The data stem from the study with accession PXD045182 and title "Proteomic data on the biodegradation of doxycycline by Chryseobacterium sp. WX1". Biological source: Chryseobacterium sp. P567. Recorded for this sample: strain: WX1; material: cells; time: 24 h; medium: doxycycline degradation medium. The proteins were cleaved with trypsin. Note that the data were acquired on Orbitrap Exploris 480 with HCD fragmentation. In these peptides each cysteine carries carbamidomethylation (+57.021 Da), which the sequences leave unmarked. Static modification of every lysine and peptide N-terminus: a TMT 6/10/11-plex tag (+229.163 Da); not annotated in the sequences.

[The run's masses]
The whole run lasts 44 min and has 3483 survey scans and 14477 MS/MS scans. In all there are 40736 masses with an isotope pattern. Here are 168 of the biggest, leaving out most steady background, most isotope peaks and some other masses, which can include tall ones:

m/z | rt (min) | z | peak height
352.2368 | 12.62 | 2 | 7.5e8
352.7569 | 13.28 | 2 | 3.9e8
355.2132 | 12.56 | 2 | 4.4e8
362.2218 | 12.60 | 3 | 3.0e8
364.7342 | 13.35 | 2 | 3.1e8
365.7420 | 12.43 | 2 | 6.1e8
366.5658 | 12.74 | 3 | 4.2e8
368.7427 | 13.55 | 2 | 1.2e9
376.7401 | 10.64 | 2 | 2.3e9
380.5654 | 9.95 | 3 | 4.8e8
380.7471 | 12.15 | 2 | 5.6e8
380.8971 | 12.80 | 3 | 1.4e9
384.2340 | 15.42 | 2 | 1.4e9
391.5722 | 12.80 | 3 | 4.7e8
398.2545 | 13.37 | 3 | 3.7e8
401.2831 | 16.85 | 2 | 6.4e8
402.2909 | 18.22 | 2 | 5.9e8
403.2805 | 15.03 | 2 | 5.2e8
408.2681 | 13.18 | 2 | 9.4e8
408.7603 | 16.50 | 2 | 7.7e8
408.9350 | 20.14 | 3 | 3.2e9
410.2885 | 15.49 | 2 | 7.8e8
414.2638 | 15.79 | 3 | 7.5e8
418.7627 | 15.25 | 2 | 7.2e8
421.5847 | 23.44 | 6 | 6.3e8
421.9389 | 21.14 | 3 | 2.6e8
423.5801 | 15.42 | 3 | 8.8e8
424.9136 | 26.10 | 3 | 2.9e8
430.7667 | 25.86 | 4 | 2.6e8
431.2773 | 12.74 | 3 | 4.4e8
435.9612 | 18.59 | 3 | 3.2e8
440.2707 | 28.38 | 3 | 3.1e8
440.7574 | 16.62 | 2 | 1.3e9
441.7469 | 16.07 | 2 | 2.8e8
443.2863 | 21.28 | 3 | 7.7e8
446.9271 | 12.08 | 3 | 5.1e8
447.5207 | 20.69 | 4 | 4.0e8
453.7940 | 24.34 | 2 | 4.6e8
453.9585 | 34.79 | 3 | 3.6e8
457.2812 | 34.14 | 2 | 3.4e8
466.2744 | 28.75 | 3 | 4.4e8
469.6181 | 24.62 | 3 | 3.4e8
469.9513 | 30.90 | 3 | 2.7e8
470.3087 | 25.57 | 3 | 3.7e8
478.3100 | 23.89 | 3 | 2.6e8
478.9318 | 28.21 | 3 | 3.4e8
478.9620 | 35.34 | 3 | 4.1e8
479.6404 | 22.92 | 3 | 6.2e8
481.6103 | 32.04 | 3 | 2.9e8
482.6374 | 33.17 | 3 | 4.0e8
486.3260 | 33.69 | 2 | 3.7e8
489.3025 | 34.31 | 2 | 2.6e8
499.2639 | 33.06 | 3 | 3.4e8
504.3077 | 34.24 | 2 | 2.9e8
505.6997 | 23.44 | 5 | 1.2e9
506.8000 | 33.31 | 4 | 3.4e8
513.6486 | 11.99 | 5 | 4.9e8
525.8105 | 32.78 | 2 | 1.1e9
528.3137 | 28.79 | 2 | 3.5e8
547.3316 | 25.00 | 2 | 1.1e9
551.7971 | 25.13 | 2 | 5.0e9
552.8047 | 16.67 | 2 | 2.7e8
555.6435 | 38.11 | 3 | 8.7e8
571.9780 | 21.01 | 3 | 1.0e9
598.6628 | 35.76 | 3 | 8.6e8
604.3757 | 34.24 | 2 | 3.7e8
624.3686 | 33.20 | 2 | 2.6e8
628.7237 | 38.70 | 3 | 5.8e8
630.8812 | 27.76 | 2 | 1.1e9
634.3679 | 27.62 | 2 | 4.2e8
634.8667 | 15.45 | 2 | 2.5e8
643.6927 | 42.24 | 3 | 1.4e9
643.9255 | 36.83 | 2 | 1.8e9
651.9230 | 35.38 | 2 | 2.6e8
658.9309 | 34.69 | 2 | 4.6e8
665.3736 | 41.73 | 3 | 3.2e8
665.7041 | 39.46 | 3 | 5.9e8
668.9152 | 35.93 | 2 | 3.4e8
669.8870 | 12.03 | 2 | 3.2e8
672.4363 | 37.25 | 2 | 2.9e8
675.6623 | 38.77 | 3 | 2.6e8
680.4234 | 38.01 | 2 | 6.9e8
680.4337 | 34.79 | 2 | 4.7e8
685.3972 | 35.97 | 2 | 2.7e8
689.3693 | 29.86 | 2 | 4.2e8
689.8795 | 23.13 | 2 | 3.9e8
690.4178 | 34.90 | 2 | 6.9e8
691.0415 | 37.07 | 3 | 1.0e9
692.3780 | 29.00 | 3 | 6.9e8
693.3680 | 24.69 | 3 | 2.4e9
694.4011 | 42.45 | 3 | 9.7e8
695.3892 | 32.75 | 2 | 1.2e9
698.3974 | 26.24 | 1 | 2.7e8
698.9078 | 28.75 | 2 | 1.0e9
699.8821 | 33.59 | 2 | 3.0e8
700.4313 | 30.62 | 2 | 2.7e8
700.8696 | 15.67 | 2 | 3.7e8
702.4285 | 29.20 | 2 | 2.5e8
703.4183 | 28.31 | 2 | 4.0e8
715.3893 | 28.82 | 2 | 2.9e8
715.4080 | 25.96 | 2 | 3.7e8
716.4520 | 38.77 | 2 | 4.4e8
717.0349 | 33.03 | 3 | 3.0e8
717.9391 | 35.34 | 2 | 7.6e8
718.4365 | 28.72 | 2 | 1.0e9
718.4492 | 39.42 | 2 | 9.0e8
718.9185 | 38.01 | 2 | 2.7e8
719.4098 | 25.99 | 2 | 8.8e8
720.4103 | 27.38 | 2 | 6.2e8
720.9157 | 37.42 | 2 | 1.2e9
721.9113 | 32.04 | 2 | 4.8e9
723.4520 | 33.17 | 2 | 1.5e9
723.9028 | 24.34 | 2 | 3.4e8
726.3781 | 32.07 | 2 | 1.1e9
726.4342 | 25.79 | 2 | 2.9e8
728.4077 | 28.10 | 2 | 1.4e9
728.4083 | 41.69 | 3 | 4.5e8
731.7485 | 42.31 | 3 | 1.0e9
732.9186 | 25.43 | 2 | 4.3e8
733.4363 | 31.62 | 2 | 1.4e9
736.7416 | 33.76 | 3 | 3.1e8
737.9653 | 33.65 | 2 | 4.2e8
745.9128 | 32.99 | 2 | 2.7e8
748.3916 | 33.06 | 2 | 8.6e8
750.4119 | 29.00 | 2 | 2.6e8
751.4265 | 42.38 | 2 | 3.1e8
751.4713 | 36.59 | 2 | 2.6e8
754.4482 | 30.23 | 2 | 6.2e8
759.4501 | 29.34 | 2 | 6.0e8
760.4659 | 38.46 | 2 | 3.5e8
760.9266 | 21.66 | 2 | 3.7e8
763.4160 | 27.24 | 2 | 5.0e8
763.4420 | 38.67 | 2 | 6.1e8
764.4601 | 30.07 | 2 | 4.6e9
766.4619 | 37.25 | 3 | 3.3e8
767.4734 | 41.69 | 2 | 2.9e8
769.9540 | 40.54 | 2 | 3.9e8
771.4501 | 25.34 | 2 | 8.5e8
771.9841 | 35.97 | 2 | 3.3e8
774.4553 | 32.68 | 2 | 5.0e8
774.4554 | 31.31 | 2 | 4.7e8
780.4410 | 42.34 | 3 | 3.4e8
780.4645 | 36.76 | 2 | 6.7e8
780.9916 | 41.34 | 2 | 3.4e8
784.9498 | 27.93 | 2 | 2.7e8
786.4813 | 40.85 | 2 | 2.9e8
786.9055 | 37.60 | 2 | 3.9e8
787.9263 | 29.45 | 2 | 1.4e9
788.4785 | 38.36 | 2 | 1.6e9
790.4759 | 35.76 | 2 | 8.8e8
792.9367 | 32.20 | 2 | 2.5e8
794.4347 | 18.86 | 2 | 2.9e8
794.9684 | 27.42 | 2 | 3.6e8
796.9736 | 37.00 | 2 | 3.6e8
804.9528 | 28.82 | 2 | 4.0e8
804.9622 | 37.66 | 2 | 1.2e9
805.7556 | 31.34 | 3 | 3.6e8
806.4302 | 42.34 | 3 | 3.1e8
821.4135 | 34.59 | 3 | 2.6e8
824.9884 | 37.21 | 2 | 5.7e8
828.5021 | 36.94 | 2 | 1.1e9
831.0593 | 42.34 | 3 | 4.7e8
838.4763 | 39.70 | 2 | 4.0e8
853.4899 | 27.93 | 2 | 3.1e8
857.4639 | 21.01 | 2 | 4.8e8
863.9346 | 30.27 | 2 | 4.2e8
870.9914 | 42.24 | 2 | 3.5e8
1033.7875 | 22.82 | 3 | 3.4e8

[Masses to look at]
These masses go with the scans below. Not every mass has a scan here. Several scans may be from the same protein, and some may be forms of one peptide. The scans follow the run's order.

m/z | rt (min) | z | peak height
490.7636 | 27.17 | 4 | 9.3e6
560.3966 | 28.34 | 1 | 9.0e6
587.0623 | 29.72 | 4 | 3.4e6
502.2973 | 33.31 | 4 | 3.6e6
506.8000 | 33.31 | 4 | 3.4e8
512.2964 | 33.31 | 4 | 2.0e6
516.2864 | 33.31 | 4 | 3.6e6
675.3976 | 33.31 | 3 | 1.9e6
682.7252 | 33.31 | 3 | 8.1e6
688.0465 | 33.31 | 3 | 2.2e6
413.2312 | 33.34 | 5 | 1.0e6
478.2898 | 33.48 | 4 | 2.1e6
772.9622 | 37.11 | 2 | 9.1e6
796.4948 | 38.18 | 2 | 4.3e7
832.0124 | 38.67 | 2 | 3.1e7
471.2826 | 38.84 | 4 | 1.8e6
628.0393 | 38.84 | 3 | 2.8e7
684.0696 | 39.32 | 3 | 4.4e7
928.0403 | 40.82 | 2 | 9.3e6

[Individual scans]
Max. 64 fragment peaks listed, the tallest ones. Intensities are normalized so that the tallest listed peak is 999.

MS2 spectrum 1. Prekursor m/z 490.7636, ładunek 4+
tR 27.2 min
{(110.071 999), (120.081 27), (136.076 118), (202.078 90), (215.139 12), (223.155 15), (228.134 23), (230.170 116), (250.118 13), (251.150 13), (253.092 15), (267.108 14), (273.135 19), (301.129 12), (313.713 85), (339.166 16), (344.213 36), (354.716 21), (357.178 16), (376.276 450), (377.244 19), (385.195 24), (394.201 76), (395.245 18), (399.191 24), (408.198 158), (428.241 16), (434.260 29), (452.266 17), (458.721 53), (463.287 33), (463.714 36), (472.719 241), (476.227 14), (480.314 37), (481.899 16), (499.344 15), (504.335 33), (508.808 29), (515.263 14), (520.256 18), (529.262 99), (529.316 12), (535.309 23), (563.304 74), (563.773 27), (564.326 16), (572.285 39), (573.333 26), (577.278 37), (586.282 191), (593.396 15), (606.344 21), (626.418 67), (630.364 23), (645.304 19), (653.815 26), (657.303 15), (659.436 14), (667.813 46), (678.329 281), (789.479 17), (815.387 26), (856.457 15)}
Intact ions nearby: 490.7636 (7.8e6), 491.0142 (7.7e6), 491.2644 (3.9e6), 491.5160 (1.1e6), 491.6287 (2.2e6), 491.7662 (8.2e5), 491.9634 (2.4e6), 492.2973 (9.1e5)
Interpretation: FGEDHELNYHLK, 99%
Identified fragments: 110.071 is imm H; 120.081 is imm F; 136.076 is imm Y; 223.155 is int HL-CO; 228.134 is int LN; 230.170 is tag ion; 251.150 is int HL; 253.092 is int DH; 267.108 is int HE; 273.135 is int YH-CO; 301.129 is int YH; 313.713 is y3++; 339.166 is int ELN-H2O; 357.178 is int ELN; 376.276 is y1+; 395.245 is y4++; 399.191 is b5-H2O++; 408.198 is b5++; 428.241 is y8+++; 434.260 is b2+; 452.266 is y5++; 463.714 is b6-H2O++; 472.719 is b6++; 508.808 is y6++; 520.256 is b7-H2O++; 529.262 is b7++; 535.309 is a3+; 563.304 is b3+; 564.326 is y7-H2O++; 573.333 is y7++; 577.278 is b8-H2O++; 586.282 is b8++; 626.418 is y3+; 667.813 is b9++; 678.329 is b4+; 789.479 is y4+; 815.387 is b5+

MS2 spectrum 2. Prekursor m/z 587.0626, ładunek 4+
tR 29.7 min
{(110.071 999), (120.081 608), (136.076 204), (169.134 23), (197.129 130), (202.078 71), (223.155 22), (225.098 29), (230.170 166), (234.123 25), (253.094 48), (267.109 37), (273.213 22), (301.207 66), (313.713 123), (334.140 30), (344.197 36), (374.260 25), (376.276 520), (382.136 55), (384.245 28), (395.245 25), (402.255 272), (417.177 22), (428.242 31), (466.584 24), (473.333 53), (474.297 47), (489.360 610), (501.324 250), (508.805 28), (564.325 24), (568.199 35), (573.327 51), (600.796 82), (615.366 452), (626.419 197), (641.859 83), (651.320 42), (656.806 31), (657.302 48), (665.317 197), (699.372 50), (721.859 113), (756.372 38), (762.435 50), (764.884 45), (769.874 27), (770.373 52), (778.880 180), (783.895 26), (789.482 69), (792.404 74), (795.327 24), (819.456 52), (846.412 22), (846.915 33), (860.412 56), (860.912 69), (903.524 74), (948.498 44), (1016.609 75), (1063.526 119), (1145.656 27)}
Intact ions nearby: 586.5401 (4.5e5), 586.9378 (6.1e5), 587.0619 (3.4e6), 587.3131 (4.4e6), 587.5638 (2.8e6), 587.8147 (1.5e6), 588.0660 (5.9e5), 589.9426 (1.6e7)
Relative to scan 1, the neutral mass is about 385.20 Da heavier. Recurring here: scan 1's y1+, y3+, y3++, y4+, y4++, y6++, y7++ and y8+++. Moved by the same mass, divided by the ion's charge: that scan's b2+ to 819.456 (b6+ here), b3+ to 948.498 (b7+ here), b4+ to 1063.526 (b8+ here), b5++ to 600.796 (b9++ here), b6++ to 665.317 (b10++ here).
Interpretation: ATVNFGEDHELNYHLK, 99%
Identified fragments: 110.071 is imm H; 120.081 is imm F; 136.076 is imm Y; 225.098 is int DH-CO; 230.170 is tag ion; 253.094 is int DH; 267.109 is int HE; 273.213 is a1+; 301.207 is b1+; 313.713 is y3++; 334.140 is int FGE; 374.260 is a2+; 376.276 is y1+; 382.136 is int EDH; 384.245 is b2-H2O+; 395.245 is y4++; 402.255 is b2+; 428.242 is y8+++; 466.584 is y9+++; 473.333 is a3+; 489.360 is y2+; 501.324 is b3+; 508.805 is y6++; 564.325 is y7-H2O++; 573.327 is y7++; 600.796 is b9++; 615.366 is b4+; 626.419 is y3+; 641.859 is y8++; 656.806 is b10-NH3++; 657.302 is b10-NH3++ 13C; 665.317 is b10++; 699.372 is y9++; 721.859 is b11++; 762.435 is b5+; 769.874 is b12-H2O++; 770.373 is b12-NH3++; 778.880 is b12++; 783.895 is y11-NH3++; 789.482 is y4+; 792.404 is y11++; 819.456 is b6+; 860.412 is b13++; 860.912 is b13++ 13C; 903.524 is y5+; 948.498 is b7+; 1016.609 is y6+; 1063.526 is b8+; 1145.656 is y7+

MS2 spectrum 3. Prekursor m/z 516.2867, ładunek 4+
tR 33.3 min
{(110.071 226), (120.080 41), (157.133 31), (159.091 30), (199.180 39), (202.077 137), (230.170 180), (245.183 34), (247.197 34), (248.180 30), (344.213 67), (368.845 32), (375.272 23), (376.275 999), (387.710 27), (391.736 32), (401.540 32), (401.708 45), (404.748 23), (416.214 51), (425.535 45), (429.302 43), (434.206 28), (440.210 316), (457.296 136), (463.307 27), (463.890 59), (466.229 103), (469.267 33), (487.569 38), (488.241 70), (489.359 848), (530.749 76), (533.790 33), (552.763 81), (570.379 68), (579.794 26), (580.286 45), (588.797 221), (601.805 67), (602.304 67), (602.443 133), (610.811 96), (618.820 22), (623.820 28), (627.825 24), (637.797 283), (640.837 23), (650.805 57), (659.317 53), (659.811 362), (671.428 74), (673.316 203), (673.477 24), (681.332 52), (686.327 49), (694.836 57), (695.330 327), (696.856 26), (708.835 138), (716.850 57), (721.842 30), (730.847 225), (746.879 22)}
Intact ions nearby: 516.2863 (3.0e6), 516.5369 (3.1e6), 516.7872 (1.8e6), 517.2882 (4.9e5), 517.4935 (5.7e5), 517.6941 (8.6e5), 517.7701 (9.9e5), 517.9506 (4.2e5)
Interpretation: NILTHEEVDAAIIK with a calcium ion in place of two protons (+37.947 Da); the site is not settled, 90%
Identified fragments: 110.071 is imm H; 230.170 is tag ion; 245.183 is y2++; 344.213 is b1+; 376.275 is y1+; 404.748 is b5++; 429.302 is a2+; 457.296 is b2+; 469.267 is b6++; 489.359 is y2+; 533.790 is b7++; 570.379 is b3+; 602.443 is y3+; 618.820 is y9-H2O++; 627.825 is y9++; 650.805 is b9-H2O++; 659.811 is b9++; 671.428 is b4+; 673.477 is y4+; 686.327 is b10-H2O++; 695.330 is b10++; 721.842 is b11-H2O++; 730.847 is b11++; 746.879 is y11++

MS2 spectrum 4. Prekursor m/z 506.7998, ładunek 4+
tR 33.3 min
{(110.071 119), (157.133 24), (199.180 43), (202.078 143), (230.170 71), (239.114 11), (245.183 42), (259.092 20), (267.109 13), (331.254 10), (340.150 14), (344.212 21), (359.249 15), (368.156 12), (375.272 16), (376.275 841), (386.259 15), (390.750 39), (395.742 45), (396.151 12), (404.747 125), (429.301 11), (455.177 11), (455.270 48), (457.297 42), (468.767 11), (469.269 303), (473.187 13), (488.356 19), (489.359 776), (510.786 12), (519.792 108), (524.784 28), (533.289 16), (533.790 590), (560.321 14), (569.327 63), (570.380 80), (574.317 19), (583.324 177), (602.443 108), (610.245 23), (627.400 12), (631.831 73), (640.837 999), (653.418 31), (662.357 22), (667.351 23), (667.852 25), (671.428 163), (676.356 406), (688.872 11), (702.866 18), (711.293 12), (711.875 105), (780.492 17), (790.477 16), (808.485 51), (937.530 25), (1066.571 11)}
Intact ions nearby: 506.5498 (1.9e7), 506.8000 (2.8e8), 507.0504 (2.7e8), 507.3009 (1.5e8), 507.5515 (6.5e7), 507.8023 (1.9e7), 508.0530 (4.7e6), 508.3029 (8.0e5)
Relative to scan 3, the neutral mass is about 37.95 Da lighter. Shared peaks include that scan's b4+, b5++, b6++, b7++, y1+, y2+, y2++ and y3+. Moved by the same mass, divided by the ion's charge: scan 3's b9++ to 640.837, b10++ to 676.356, b11++ to 711.875.
Interpretation: NILTHEEVDAAIIK, 99%
Identified fragments: 110.071 is imm H; 230.170 is tag ion; 239.114 is int TH; 245.183 is y2++; 259.092 is int EE; 267.109 is int HE; 344.212 is b1+; 359.249 is y1-NH3+; 368.156 is int THE; 376.275 is y1+; 395.742 is b5-H2O++; 396.151 is int HEE; 404.747 is b5++; 429.301 is a2+; 457.297 is b2+; 469.269 is b6++; 473.187 is int EEVD; 489.359 is y2+; 524.784 is b7-H2O++; 533.790 is b7++; 570.380 is b3+; 574.317 is b8-H2O++; 583.324 is b8++; 602.443 is y3+; 631.831 is b9-H2O++; 640.837 is b9++; 653.418 is b4-H2O+; 667.351 is b10-H2O++; 667.852 is b10-H2O++ 13C; 671.428 is b4+; 676.356 is b10++; 702.866 is b11-H2O++; 711.875 is b11++; 780.492 is a5+; 790.477 is b5-H2O+; 808.485 is b5+; 937.530 is b6+; 1066.571 is b7+

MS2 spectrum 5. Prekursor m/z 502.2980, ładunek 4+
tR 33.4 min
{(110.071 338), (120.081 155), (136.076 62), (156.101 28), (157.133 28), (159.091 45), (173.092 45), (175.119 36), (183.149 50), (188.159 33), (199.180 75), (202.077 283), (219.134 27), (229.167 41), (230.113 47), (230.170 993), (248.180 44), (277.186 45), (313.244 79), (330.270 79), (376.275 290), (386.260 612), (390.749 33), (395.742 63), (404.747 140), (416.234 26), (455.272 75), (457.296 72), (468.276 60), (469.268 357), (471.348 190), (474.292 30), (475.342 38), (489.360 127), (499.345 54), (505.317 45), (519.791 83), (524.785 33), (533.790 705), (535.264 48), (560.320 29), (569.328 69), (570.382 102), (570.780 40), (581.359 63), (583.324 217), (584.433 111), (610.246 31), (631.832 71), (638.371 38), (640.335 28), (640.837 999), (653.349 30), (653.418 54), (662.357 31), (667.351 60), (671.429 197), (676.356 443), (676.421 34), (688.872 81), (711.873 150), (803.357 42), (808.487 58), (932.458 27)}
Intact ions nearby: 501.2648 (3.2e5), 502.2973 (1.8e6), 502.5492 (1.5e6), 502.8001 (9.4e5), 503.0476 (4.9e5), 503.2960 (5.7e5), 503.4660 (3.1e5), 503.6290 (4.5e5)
Interpretation: unknown

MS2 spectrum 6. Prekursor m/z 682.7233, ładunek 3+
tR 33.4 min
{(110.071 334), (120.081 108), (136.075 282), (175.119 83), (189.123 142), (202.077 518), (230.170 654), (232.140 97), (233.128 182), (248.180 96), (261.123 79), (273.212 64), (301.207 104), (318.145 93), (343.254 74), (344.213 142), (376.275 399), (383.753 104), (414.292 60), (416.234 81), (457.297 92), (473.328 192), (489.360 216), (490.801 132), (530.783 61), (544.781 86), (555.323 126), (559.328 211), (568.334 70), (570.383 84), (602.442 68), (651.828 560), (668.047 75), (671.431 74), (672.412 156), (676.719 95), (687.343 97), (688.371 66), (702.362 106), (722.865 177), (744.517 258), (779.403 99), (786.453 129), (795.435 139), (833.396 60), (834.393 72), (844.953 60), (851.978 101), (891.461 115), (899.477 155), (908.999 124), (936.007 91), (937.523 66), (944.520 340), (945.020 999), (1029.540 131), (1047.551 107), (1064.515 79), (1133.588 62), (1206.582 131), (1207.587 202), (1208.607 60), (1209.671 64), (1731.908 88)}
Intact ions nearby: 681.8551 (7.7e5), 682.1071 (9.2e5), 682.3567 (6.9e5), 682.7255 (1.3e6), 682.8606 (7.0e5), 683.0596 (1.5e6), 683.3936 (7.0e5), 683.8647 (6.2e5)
Relative to scan 4, this peptide measures about 21.98 Da heavier. Shared peaks include that scan's b1+, b2+, b3+, b4+, b6+, y1+, y2+ and y3+. Shifted by that mass, divided by the ion's charge: that scan's b9++ to 651.828, b10++ to 687.343, b11++ to 722.865.
Interpretation: NILTHEEVDAAIIK with a sodium ion in place of a proton (+21.982 Da) (unlocalised), 90%
Identified fragments: 110.071 is imm H; 230.170 is tag ion; 344.213 is b1+; 376.275 is y1+; 457.297 is b2+; 489.360 is y2+; 490.801 is y7++; 555.323 is y8++; 570.383 is b3+; 602.442 is y3+; 651.828 is b9++; 671.431 is b4+; 676.719 is p-H2O+++; 687.343 is b10++; 688.371 is y10++; 722.865 is b11++; 744.517 is y5+; 779.403 is b12++; 795.435 is y12++; 851.978 is y13++; 937.523 is b6+

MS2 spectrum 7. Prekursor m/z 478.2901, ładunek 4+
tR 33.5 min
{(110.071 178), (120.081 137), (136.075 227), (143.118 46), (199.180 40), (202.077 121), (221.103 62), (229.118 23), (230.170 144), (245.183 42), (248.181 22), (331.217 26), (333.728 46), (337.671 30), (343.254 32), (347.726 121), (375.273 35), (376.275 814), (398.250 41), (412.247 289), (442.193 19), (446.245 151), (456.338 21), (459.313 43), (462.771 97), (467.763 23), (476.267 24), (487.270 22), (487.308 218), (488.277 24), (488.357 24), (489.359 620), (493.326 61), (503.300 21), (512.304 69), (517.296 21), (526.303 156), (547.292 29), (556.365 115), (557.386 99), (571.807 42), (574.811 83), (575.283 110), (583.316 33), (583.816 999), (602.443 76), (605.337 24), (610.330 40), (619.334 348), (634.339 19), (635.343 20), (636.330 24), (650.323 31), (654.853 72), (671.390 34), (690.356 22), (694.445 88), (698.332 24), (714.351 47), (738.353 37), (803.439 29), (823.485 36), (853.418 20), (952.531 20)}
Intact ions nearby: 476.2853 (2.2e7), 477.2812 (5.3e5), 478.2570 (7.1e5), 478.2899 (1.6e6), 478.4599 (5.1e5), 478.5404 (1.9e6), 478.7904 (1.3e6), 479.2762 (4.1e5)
Relative to scan 4, this peptide measures about 114.04 Da lighter. Recurring here: scan 4's y1+, y2+, y2++ and y3+. Shifted by that mass, divided by the ion's charge: scan 4's b2+ to 343.254 (b1+ here), b3+ to 456.338 (b2+ here), b4+ to 557.386 (b3+ here), b5+ to 694.445 (b4+ here), b5++ to 347.726 (b4++ here).
Interpretation: ILTHEEVDAAIIK, 99%
Identified fragments: 110.071 is imm H; 229.118 is int EV; 230.170 is tag ion; 245.183 is y2++; 343.254 is b1+; 347.726 is b4++; 376.275 is y1+; 412.247 is b5++; 456.338 is b2+; 467.763 is b6-H2O++; 489.359 is y2+; 517.296 is b7-H2O++; 526.303 is b7++; 557.386 is b3+; 574.811 is b8-H2O++; 583.816 is b8++; 602.443 is y3+; 610.330 is b9-H2O++; 619.334 is b9++; 654.853 is b10++; 694.445 is b4+; 823.485 is b5+; 952.531 is b6+

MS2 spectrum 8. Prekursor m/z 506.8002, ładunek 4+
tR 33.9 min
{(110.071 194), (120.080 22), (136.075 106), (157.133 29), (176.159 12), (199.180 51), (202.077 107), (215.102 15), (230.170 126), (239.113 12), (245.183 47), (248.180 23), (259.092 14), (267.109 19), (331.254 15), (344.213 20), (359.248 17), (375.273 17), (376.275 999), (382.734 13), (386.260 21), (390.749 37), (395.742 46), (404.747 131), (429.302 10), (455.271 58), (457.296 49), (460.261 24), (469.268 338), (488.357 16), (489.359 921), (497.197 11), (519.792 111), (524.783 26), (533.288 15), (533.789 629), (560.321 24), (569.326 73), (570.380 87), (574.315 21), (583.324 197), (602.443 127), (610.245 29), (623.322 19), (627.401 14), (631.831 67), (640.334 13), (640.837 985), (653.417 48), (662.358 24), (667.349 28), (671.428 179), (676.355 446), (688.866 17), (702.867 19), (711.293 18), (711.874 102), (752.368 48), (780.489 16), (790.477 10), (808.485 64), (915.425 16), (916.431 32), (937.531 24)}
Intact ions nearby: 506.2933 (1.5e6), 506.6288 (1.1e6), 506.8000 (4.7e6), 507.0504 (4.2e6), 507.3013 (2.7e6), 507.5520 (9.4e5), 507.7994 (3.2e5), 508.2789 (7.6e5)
Same precursor as scan 4. Recurring here: that scan's b8++, b9++, b10++, b11++, y1+, y2+, y2++ and y3+.
Interpretation: NILTHEEVDAAIIK, 99%
Identified fragments: 110.071 is imm H; 215.102 is int VD; 230.170 is tag ion; 239.113 is int TH; 245.183 is y2++; 259.092 is int EE; 267.109 is int HE; 344.213 is b1+; 359.248 is y1-NH3+; 376.275 is y1+; 395.742 is b5-H2O++; 404.747 is b5++; 429.302 is a2+; 457.296 is b2+; 460.261 is b6-H2O++; 469.268 is b6++; 489.359 is y2+; 497.197 is int THEE; 524.783 is b7-H2O++; 533.789 is b7++; 570.380 is b3+; 574.315 is b8-H2O++; 583.324 is b8++; 602.443 is y3+; 631.831 is b9-H2O++; 640.837 is b9++; 653.417 is b4-H2O+; 667.349 is b10-H2O++; 671.428 is b4+; 676.355 is b10++; 702.867 is b11-H2O++; 711.874 is b11++; 780.489 is a5+; 790.477 is b5-H2O+; 808.485 is b5+; 937.531 is b6+

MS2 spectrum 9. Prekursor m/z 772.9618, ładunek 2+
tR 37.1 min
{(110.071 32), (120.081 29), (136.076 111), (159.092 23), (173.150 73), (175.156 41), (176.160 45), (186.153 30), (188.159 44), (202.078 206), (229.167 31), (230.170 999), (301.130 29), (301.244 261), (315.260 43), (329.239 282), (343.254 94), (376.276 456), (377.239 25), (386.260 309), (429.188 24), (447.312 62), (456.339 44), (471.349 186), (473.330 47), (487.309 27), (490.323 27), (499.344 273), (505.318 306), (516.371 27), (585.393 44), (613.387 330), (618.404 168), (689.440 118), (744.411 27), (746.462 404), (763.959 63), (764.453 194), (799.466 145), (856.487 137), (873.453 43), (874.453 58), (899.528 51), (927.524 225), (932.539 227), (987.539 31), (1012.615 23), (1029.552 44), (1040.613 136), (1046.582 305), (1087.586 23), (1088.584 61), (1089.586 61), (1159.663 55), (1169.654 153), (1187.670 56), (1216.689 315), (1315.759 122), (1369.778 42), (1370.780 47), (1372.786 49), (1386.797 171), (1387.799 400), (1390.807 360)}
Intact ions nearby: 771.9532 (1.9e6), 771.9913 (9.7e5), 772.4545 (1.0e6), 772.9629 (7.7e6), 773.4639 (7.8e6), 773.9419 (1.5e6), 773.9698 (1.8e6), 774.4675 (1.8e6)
Interpretation: VGINWGAIEK, 99%
Identified fragments: 159.092 is imm W; 230.170 is tag ion; 301.130 is int NW; 301.244 is a1+; 329.239 is b1+; 376.276 is y1+; 386.260 is b2+; 429.188 is int NWGA; 471.349 is a3+; 487.309 is y2-H2O+; 499.344 is b3+; 505.318 is y2+; 585.393 is a4+; 613.387 is b4+; 618.404 is y3+; 689.440 is y4+; 746.462 is y5+; 763.959 is p-H2O++; 764.453 is p-NH3++; 799.466 is b5+; 856.487 is b6+; 899.528 is a7+; 927.524 is b7+; 932.539 is y6+; 1012.615 is a8+; 1029.552 is y7-NH3+; 1040.613 is b8+; 1046.582 is y7+; 1159.663 is y8+; 1169.654 is b9+; 1216.689 is y9+

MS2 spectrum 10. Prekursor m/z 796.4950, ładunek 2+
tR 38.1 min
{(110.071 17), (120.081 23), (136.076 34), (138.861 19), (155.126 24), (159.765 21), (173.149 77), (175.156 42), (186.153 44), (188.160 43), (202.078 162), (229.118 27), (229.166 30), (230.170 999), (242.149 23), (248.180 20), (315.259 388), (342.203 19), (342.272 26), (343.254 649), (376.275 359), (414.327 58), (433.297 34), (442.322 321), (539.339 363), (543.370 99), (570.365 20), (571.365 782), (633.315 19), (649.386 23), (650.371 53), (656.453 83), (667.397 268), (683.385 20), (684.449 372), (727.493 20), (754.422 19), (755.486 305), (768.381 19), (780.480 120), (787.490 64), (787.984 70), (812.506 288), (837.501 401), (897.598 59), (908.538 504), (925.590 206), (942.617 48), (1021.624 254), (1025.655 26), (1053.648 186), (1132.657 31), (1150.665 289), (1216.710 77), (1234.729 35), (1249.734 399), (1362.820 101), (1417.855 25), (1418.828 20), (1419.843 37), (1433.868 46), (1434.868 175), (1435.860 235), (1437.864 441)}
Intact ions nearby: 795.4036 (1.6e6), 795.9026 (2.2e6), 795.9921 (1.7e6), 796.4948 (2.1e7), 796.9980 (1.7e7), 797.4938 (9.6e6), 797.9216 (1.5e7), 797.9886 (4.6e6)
Interpretation: IVEIAGLQYK, 99%
Identified fragments: 136.076 is imm Y; 229.118 is int VE; 230.170 is tag ion; 242.149 is int LQ; 315.259 is a1+; 342.203 is int VEI; 343.254 is b1+; 376.275 is y1+; 414.327 is a2+; 442.322 is b2+; 539.339 is y2+; 543.370 is a3+; 571.365 is b3+; 649.386 is y3-H2O+; 650.371 is y3-NH3+; 656.453 is a4+; 667.397 is y3+; 684.449 is b4+; 727.493 is a5+; 755.486 is b5+; 780.480 is y4+; 787.490 is p-H2O++; 787.984 is p-NH3++; 812.506 is b6+; 837.501 is y5+; 897.598 is a7+; 908.538 is y6+; 925.590 is b7+; 1021.624 is y7+; 1025.655 is a8+; 1053.648 is b8+; 1132.657 is y8-H2O+; 1150.665 is y8+; 1216.710 is b9+; 1249.734 is y9+

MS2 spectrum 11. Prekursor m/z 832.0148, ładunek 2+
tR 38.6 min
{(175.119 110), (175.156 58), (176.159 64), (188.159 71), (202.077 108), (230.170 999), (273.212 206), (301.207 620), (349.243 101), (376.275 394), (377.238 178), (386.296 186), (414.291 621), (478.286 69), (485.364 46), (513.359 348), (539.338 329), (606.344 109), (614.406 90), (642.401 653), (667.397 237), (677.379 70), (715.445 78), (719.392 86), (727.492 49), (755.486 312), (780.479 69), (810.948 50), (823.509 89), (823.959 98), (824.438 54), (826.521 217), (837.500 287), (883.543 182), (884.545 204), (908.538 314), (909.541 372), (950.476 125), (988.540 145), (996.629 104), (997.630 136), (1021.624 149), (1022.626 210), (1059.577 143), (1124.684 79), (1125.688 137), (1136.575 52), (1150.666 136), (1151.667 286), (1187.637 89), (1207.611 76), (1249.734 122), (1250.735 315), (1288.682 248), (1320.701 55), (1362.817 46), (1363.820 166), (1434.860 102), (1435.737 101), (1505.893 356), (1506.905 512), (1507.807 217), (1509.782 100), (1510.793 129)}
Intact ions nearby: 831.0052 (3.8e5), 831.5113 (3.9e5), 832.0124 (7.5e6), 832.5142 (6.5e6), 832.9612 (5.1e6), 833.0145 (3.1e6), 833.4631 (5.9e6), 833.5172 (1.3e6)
Relative to scan 10, this peptide measures about 71.04 Da heavier. Shared peaks include that scan's y2+, y3+, y4+, y5+, y6+, y7+, y8+ and y9+. Moved by the same mass: that scan's b1+ to 414.291 (b2+ here), b2+ to 513.359 (b3+ here), b3+ to 642.401 (b4+ here), b4+ to 755.486 (b5+ here), b5+ to 826.521 (b6+ here).
Interpretation: AIVEIAGLQYK, 99%
Identified fragments: 230.170 is tag ion; 273.212 is a1+; 301.207 is b1+; 376.275 is y1+; 386.296 is a2+; 414.291 is b2+; 485.364 is a3+; 513.359 is b3+; 539.338 is y2+; 614.406 is a4+; 642.401 is b4+; 667.397 is y3+; 727.492 is a5+; 755.486 is b5+; 780.479 is y4+; 826.521 is b6+; 837.500 is y5+; 883.543 is b7+; 884.545 is b7+ 13C; 908.538 is y6+; 996.629 is b8+; 1021.624 is y7+; 1124.684 is b9+; 1150.666 is y8+; 1249.734 is y9+; 1362.817 is y10+

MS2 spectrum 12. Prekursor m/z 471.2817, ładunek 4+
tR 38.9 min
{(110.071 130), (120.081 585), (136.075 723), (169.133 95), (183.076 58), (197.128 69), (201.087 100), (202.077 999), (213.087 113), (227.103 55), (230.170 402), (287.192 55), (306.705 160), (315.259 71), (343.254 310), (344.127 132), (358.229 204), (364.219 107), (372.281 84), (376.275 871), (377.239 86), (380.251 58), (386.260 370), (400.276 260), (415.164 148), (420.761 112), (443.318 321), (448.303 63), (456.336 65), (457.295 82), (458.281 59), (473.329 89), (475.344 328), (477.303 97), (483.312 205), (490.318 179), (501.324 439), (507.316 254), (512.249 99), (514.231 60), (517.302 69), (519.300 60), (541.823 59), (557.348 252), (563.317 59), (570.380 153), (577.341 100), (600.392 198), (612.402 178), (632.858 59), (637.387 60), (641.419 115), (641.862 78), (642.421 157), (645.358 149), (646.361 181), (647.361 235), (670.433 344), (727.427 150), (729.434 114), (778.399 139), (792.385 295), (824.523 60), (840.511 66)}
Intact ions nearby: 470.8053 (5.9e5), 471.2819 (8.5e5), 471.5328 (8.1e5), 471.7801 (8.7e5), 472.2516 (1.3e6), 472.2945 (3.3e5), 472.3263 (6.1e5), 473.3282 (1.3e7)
Interpretation: GITVEAEILDHVK, 99%
Identified fragments: 110.071 is imm H; 230.170 is tag ion; 287.192 is b1+; 306.705 is y3++; 364.219 is y4++; 372.281 is a2+; 376.275 is y1+; 400.276 is b2+; 420.761 is y5++; 473.329 is a3+; 475.344 is y2+; 477.303 is y6++; 483.312 is b3-H2O+; 501.324 is b3+; 541.823 is y7++; 577.341 is y8++; 600.392 is b4+; 612.402 is y3+; 632.858 is y9-H2O++; 641.862 is y9++; 727.427 is y4+; 729.434 is b5+; 840.511 is y5+

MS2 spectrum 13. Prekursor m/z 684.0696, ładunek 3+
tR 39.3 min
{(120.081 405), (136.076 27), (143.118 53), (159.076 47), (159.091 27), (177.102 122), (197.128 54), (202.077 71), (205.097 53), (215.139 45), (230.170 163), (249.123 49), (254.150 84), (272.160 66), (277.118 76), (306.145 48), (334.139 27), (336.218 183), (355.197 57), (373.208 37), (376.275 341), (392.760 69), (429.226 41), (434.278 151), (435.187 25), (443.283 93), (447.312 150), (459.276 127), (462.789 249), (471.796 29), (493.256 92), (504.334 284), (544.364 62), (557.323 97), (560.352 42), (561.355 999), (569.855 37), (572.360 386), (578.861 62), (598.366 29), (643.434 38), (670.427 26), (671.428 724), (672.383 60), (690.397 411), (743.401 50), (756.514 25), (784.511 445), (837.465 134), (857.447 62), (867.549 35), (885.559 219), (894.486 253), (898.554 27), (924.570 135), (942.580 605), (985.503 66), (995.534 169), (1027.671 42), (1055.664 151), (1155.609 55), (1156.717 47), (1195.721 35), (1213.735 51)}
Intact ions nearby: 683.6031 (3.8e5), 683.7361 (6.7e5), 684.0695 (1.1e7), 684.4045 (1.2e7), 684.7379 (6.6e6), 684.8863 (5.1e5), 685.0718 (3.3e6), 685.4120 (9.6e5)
Interpretation: TQIVITGITGFEGGAK, 99%
Identified fragments: 120.081 is imm F; 159.076 is int TG; 177.102 is int GF-CO; 197.128 is int IT-H2O; 205.097 is int GF; 215.139 is int IT; 230.170 is tag ion; 249.123 is int FE-CO; 254.150 is int ITG-H2O; 272.160 is int ITG; 277.118 is int FE; 306.145 is int TGF; 334.139 is int GFE; 373.208 is int TGIT; 376.275 is y1+; 435.187 is int TGFE; 447.312 is y2+; 459.276 is b2+; 504.334 is y3+; 544.364 is a3+; 561.355 is y4+; 572.360 is b3+; 643.434 is a4+; 671.428 is b4+; 672.383 is y5-H2O+; 690.397 is y5+; 756.514 is a5+; 784.511 is b5+; 837.465 is y6+; 867.549 is b6-H2O+; 885.559 is b6+; 894.486 is y7+; 924.570 is b7-H2O+; 942.580 is b7+; 995.534 is y8+; 1027.671 is a8+; 1055.664 is b8+; 1156.717 is b9+; 1195.721 is b10-H2O+; 1213.735 is b10+

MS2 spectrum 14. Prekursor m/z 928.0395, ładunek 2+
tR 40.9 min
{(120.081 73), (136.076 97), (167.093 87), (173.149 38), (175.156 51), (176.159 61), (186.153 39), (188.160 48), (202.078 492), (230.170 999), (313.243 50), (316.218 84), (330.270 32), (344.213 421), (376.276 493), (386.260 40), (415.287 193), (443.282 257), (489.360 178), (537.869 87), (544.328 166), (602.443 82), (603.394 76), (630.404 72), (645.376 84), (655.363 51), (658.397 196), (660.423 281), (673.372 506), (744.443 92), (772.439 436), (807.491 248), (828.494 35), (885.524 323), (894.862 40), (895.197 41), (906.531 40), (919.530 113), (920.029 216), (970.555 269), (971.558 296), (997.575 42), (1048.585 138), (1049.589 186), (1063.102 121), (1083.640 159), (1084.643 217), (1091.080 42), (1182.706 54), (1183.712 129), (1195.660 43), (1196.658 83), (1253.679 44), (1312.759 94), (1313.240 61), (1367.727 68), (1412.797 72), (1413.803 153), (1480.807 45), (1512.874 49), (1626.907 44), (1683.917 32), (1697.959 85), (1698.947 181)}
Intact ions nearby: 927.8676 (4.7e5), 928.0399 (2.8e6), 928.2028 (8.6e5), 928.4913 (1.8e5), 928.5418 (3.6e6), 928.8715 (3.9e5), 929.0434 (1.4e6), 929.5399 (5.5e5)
Interpretation: NVTEVIYFGNLK, 99%
Identified fragments: 120.081 is imm F; 136.076 is imm Y; 230.170 is tag ion; 316.218 is a1+; 344.213 is b1+; 376.276 is y1+; 415.287 is a2+; 443.282 is b2+; 489.360 is y2+; 544.328 is b3+; 645.376 is a4+; 655.363 is b4-H2O+; 660.423 is y4+; 673.372 is b4+; 744.443 is a5+; 772.439 is b5+; 807.491 is y5+; 885.524 is b6+; 919.530 is p-NH3++; 920.029 is p-NH3++ 13C; 970.555 is y6+; 971.558 is y6+ 13C; 1048.585 is b7+; 1083.640 is y7+; 1182.706 is y8+; 1195.660 is b8+; 1412.797 is y10+

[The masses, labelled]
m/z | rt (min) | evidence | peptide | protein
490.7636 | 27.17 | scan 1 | FGEDHELNYHLK | rplU
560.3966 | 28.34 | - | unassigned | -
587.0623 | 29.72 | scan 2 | ATVNFGEDHELNYHLK | rplU
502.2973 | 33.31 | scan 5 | unassigned | -
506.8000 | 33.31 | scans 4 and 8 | NILTHEEVDAAIIK | a variant or close relative of rplU
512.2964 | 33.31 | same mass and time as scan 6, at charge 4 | NILTHEEVDAAIIK with a sodium ion in place of a proton (+21.982 Da) (unlocalised) | a variant or close relative of rplU
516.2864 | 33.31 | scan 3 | NILTHEEVDAAIIK with a calcium ion in place of two protons (+37.947 Da); the site is not settled | a variant or close relative of rplU
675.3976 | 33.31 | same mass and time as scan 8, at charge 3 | NILTHEEVDAAIIK | a variant or close relative of rplU
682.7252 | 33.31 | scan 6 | NILTHEEVDAAIIK with a sodium ion in place of a proton (+21.982 Da) (unlocalised) | a variant or close relative of rplU
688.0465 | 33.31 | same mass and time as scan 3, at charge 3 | NILTHEEVDAAIIK with a calcium ion in place of two protons (+37.947 Da); the site is not settled | a variant or close relative of rplU
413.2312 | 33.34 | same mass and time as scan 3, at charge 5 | NILTHEEVDAAIIK, carrying a calcium ion in place of two protons (+37.947 Da) at an undetermined site | a variant or close relative of rplU
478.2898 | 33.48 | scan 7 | ILTHEEVDAAIIK | a variant or close relative of rplU
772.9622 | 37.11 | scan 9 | VGINWGAIEK | TerD family protein (A0A411DPV6)
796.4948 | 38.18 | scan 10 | IVEIAGLQYK | rplU
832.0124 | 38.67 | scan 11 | AIVEIAGLQYK | rplU
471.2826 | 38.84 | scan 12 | GITVEAEILDHVK | rplU
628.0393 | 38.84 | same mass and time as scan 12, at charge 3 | GITVEAEILDHVK | rplU
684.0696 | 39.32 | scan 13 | TQIVITGITGFEGGAK | rplU
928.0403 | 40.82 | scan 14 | NVTEVIYFGNLK | TerD family protein (A0A411DPV6)

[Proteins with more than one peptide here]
- Scans 1, 2, 3, 4, 6, 7, 8, 10, 11, 12 and 13: 8 peptides of Large ribosomal subunit protein bL21 (rplU, A0A411DPG2, Chryseobacterium indologenes) or of its close relatives.
- Scans 9 and 14: 2 peptides of TerD family protein (EU348_14705, A0A411DPV6, Chryseobacterium indologenes). These scans cover residues 26-35 and 60-71 of its 202 residues.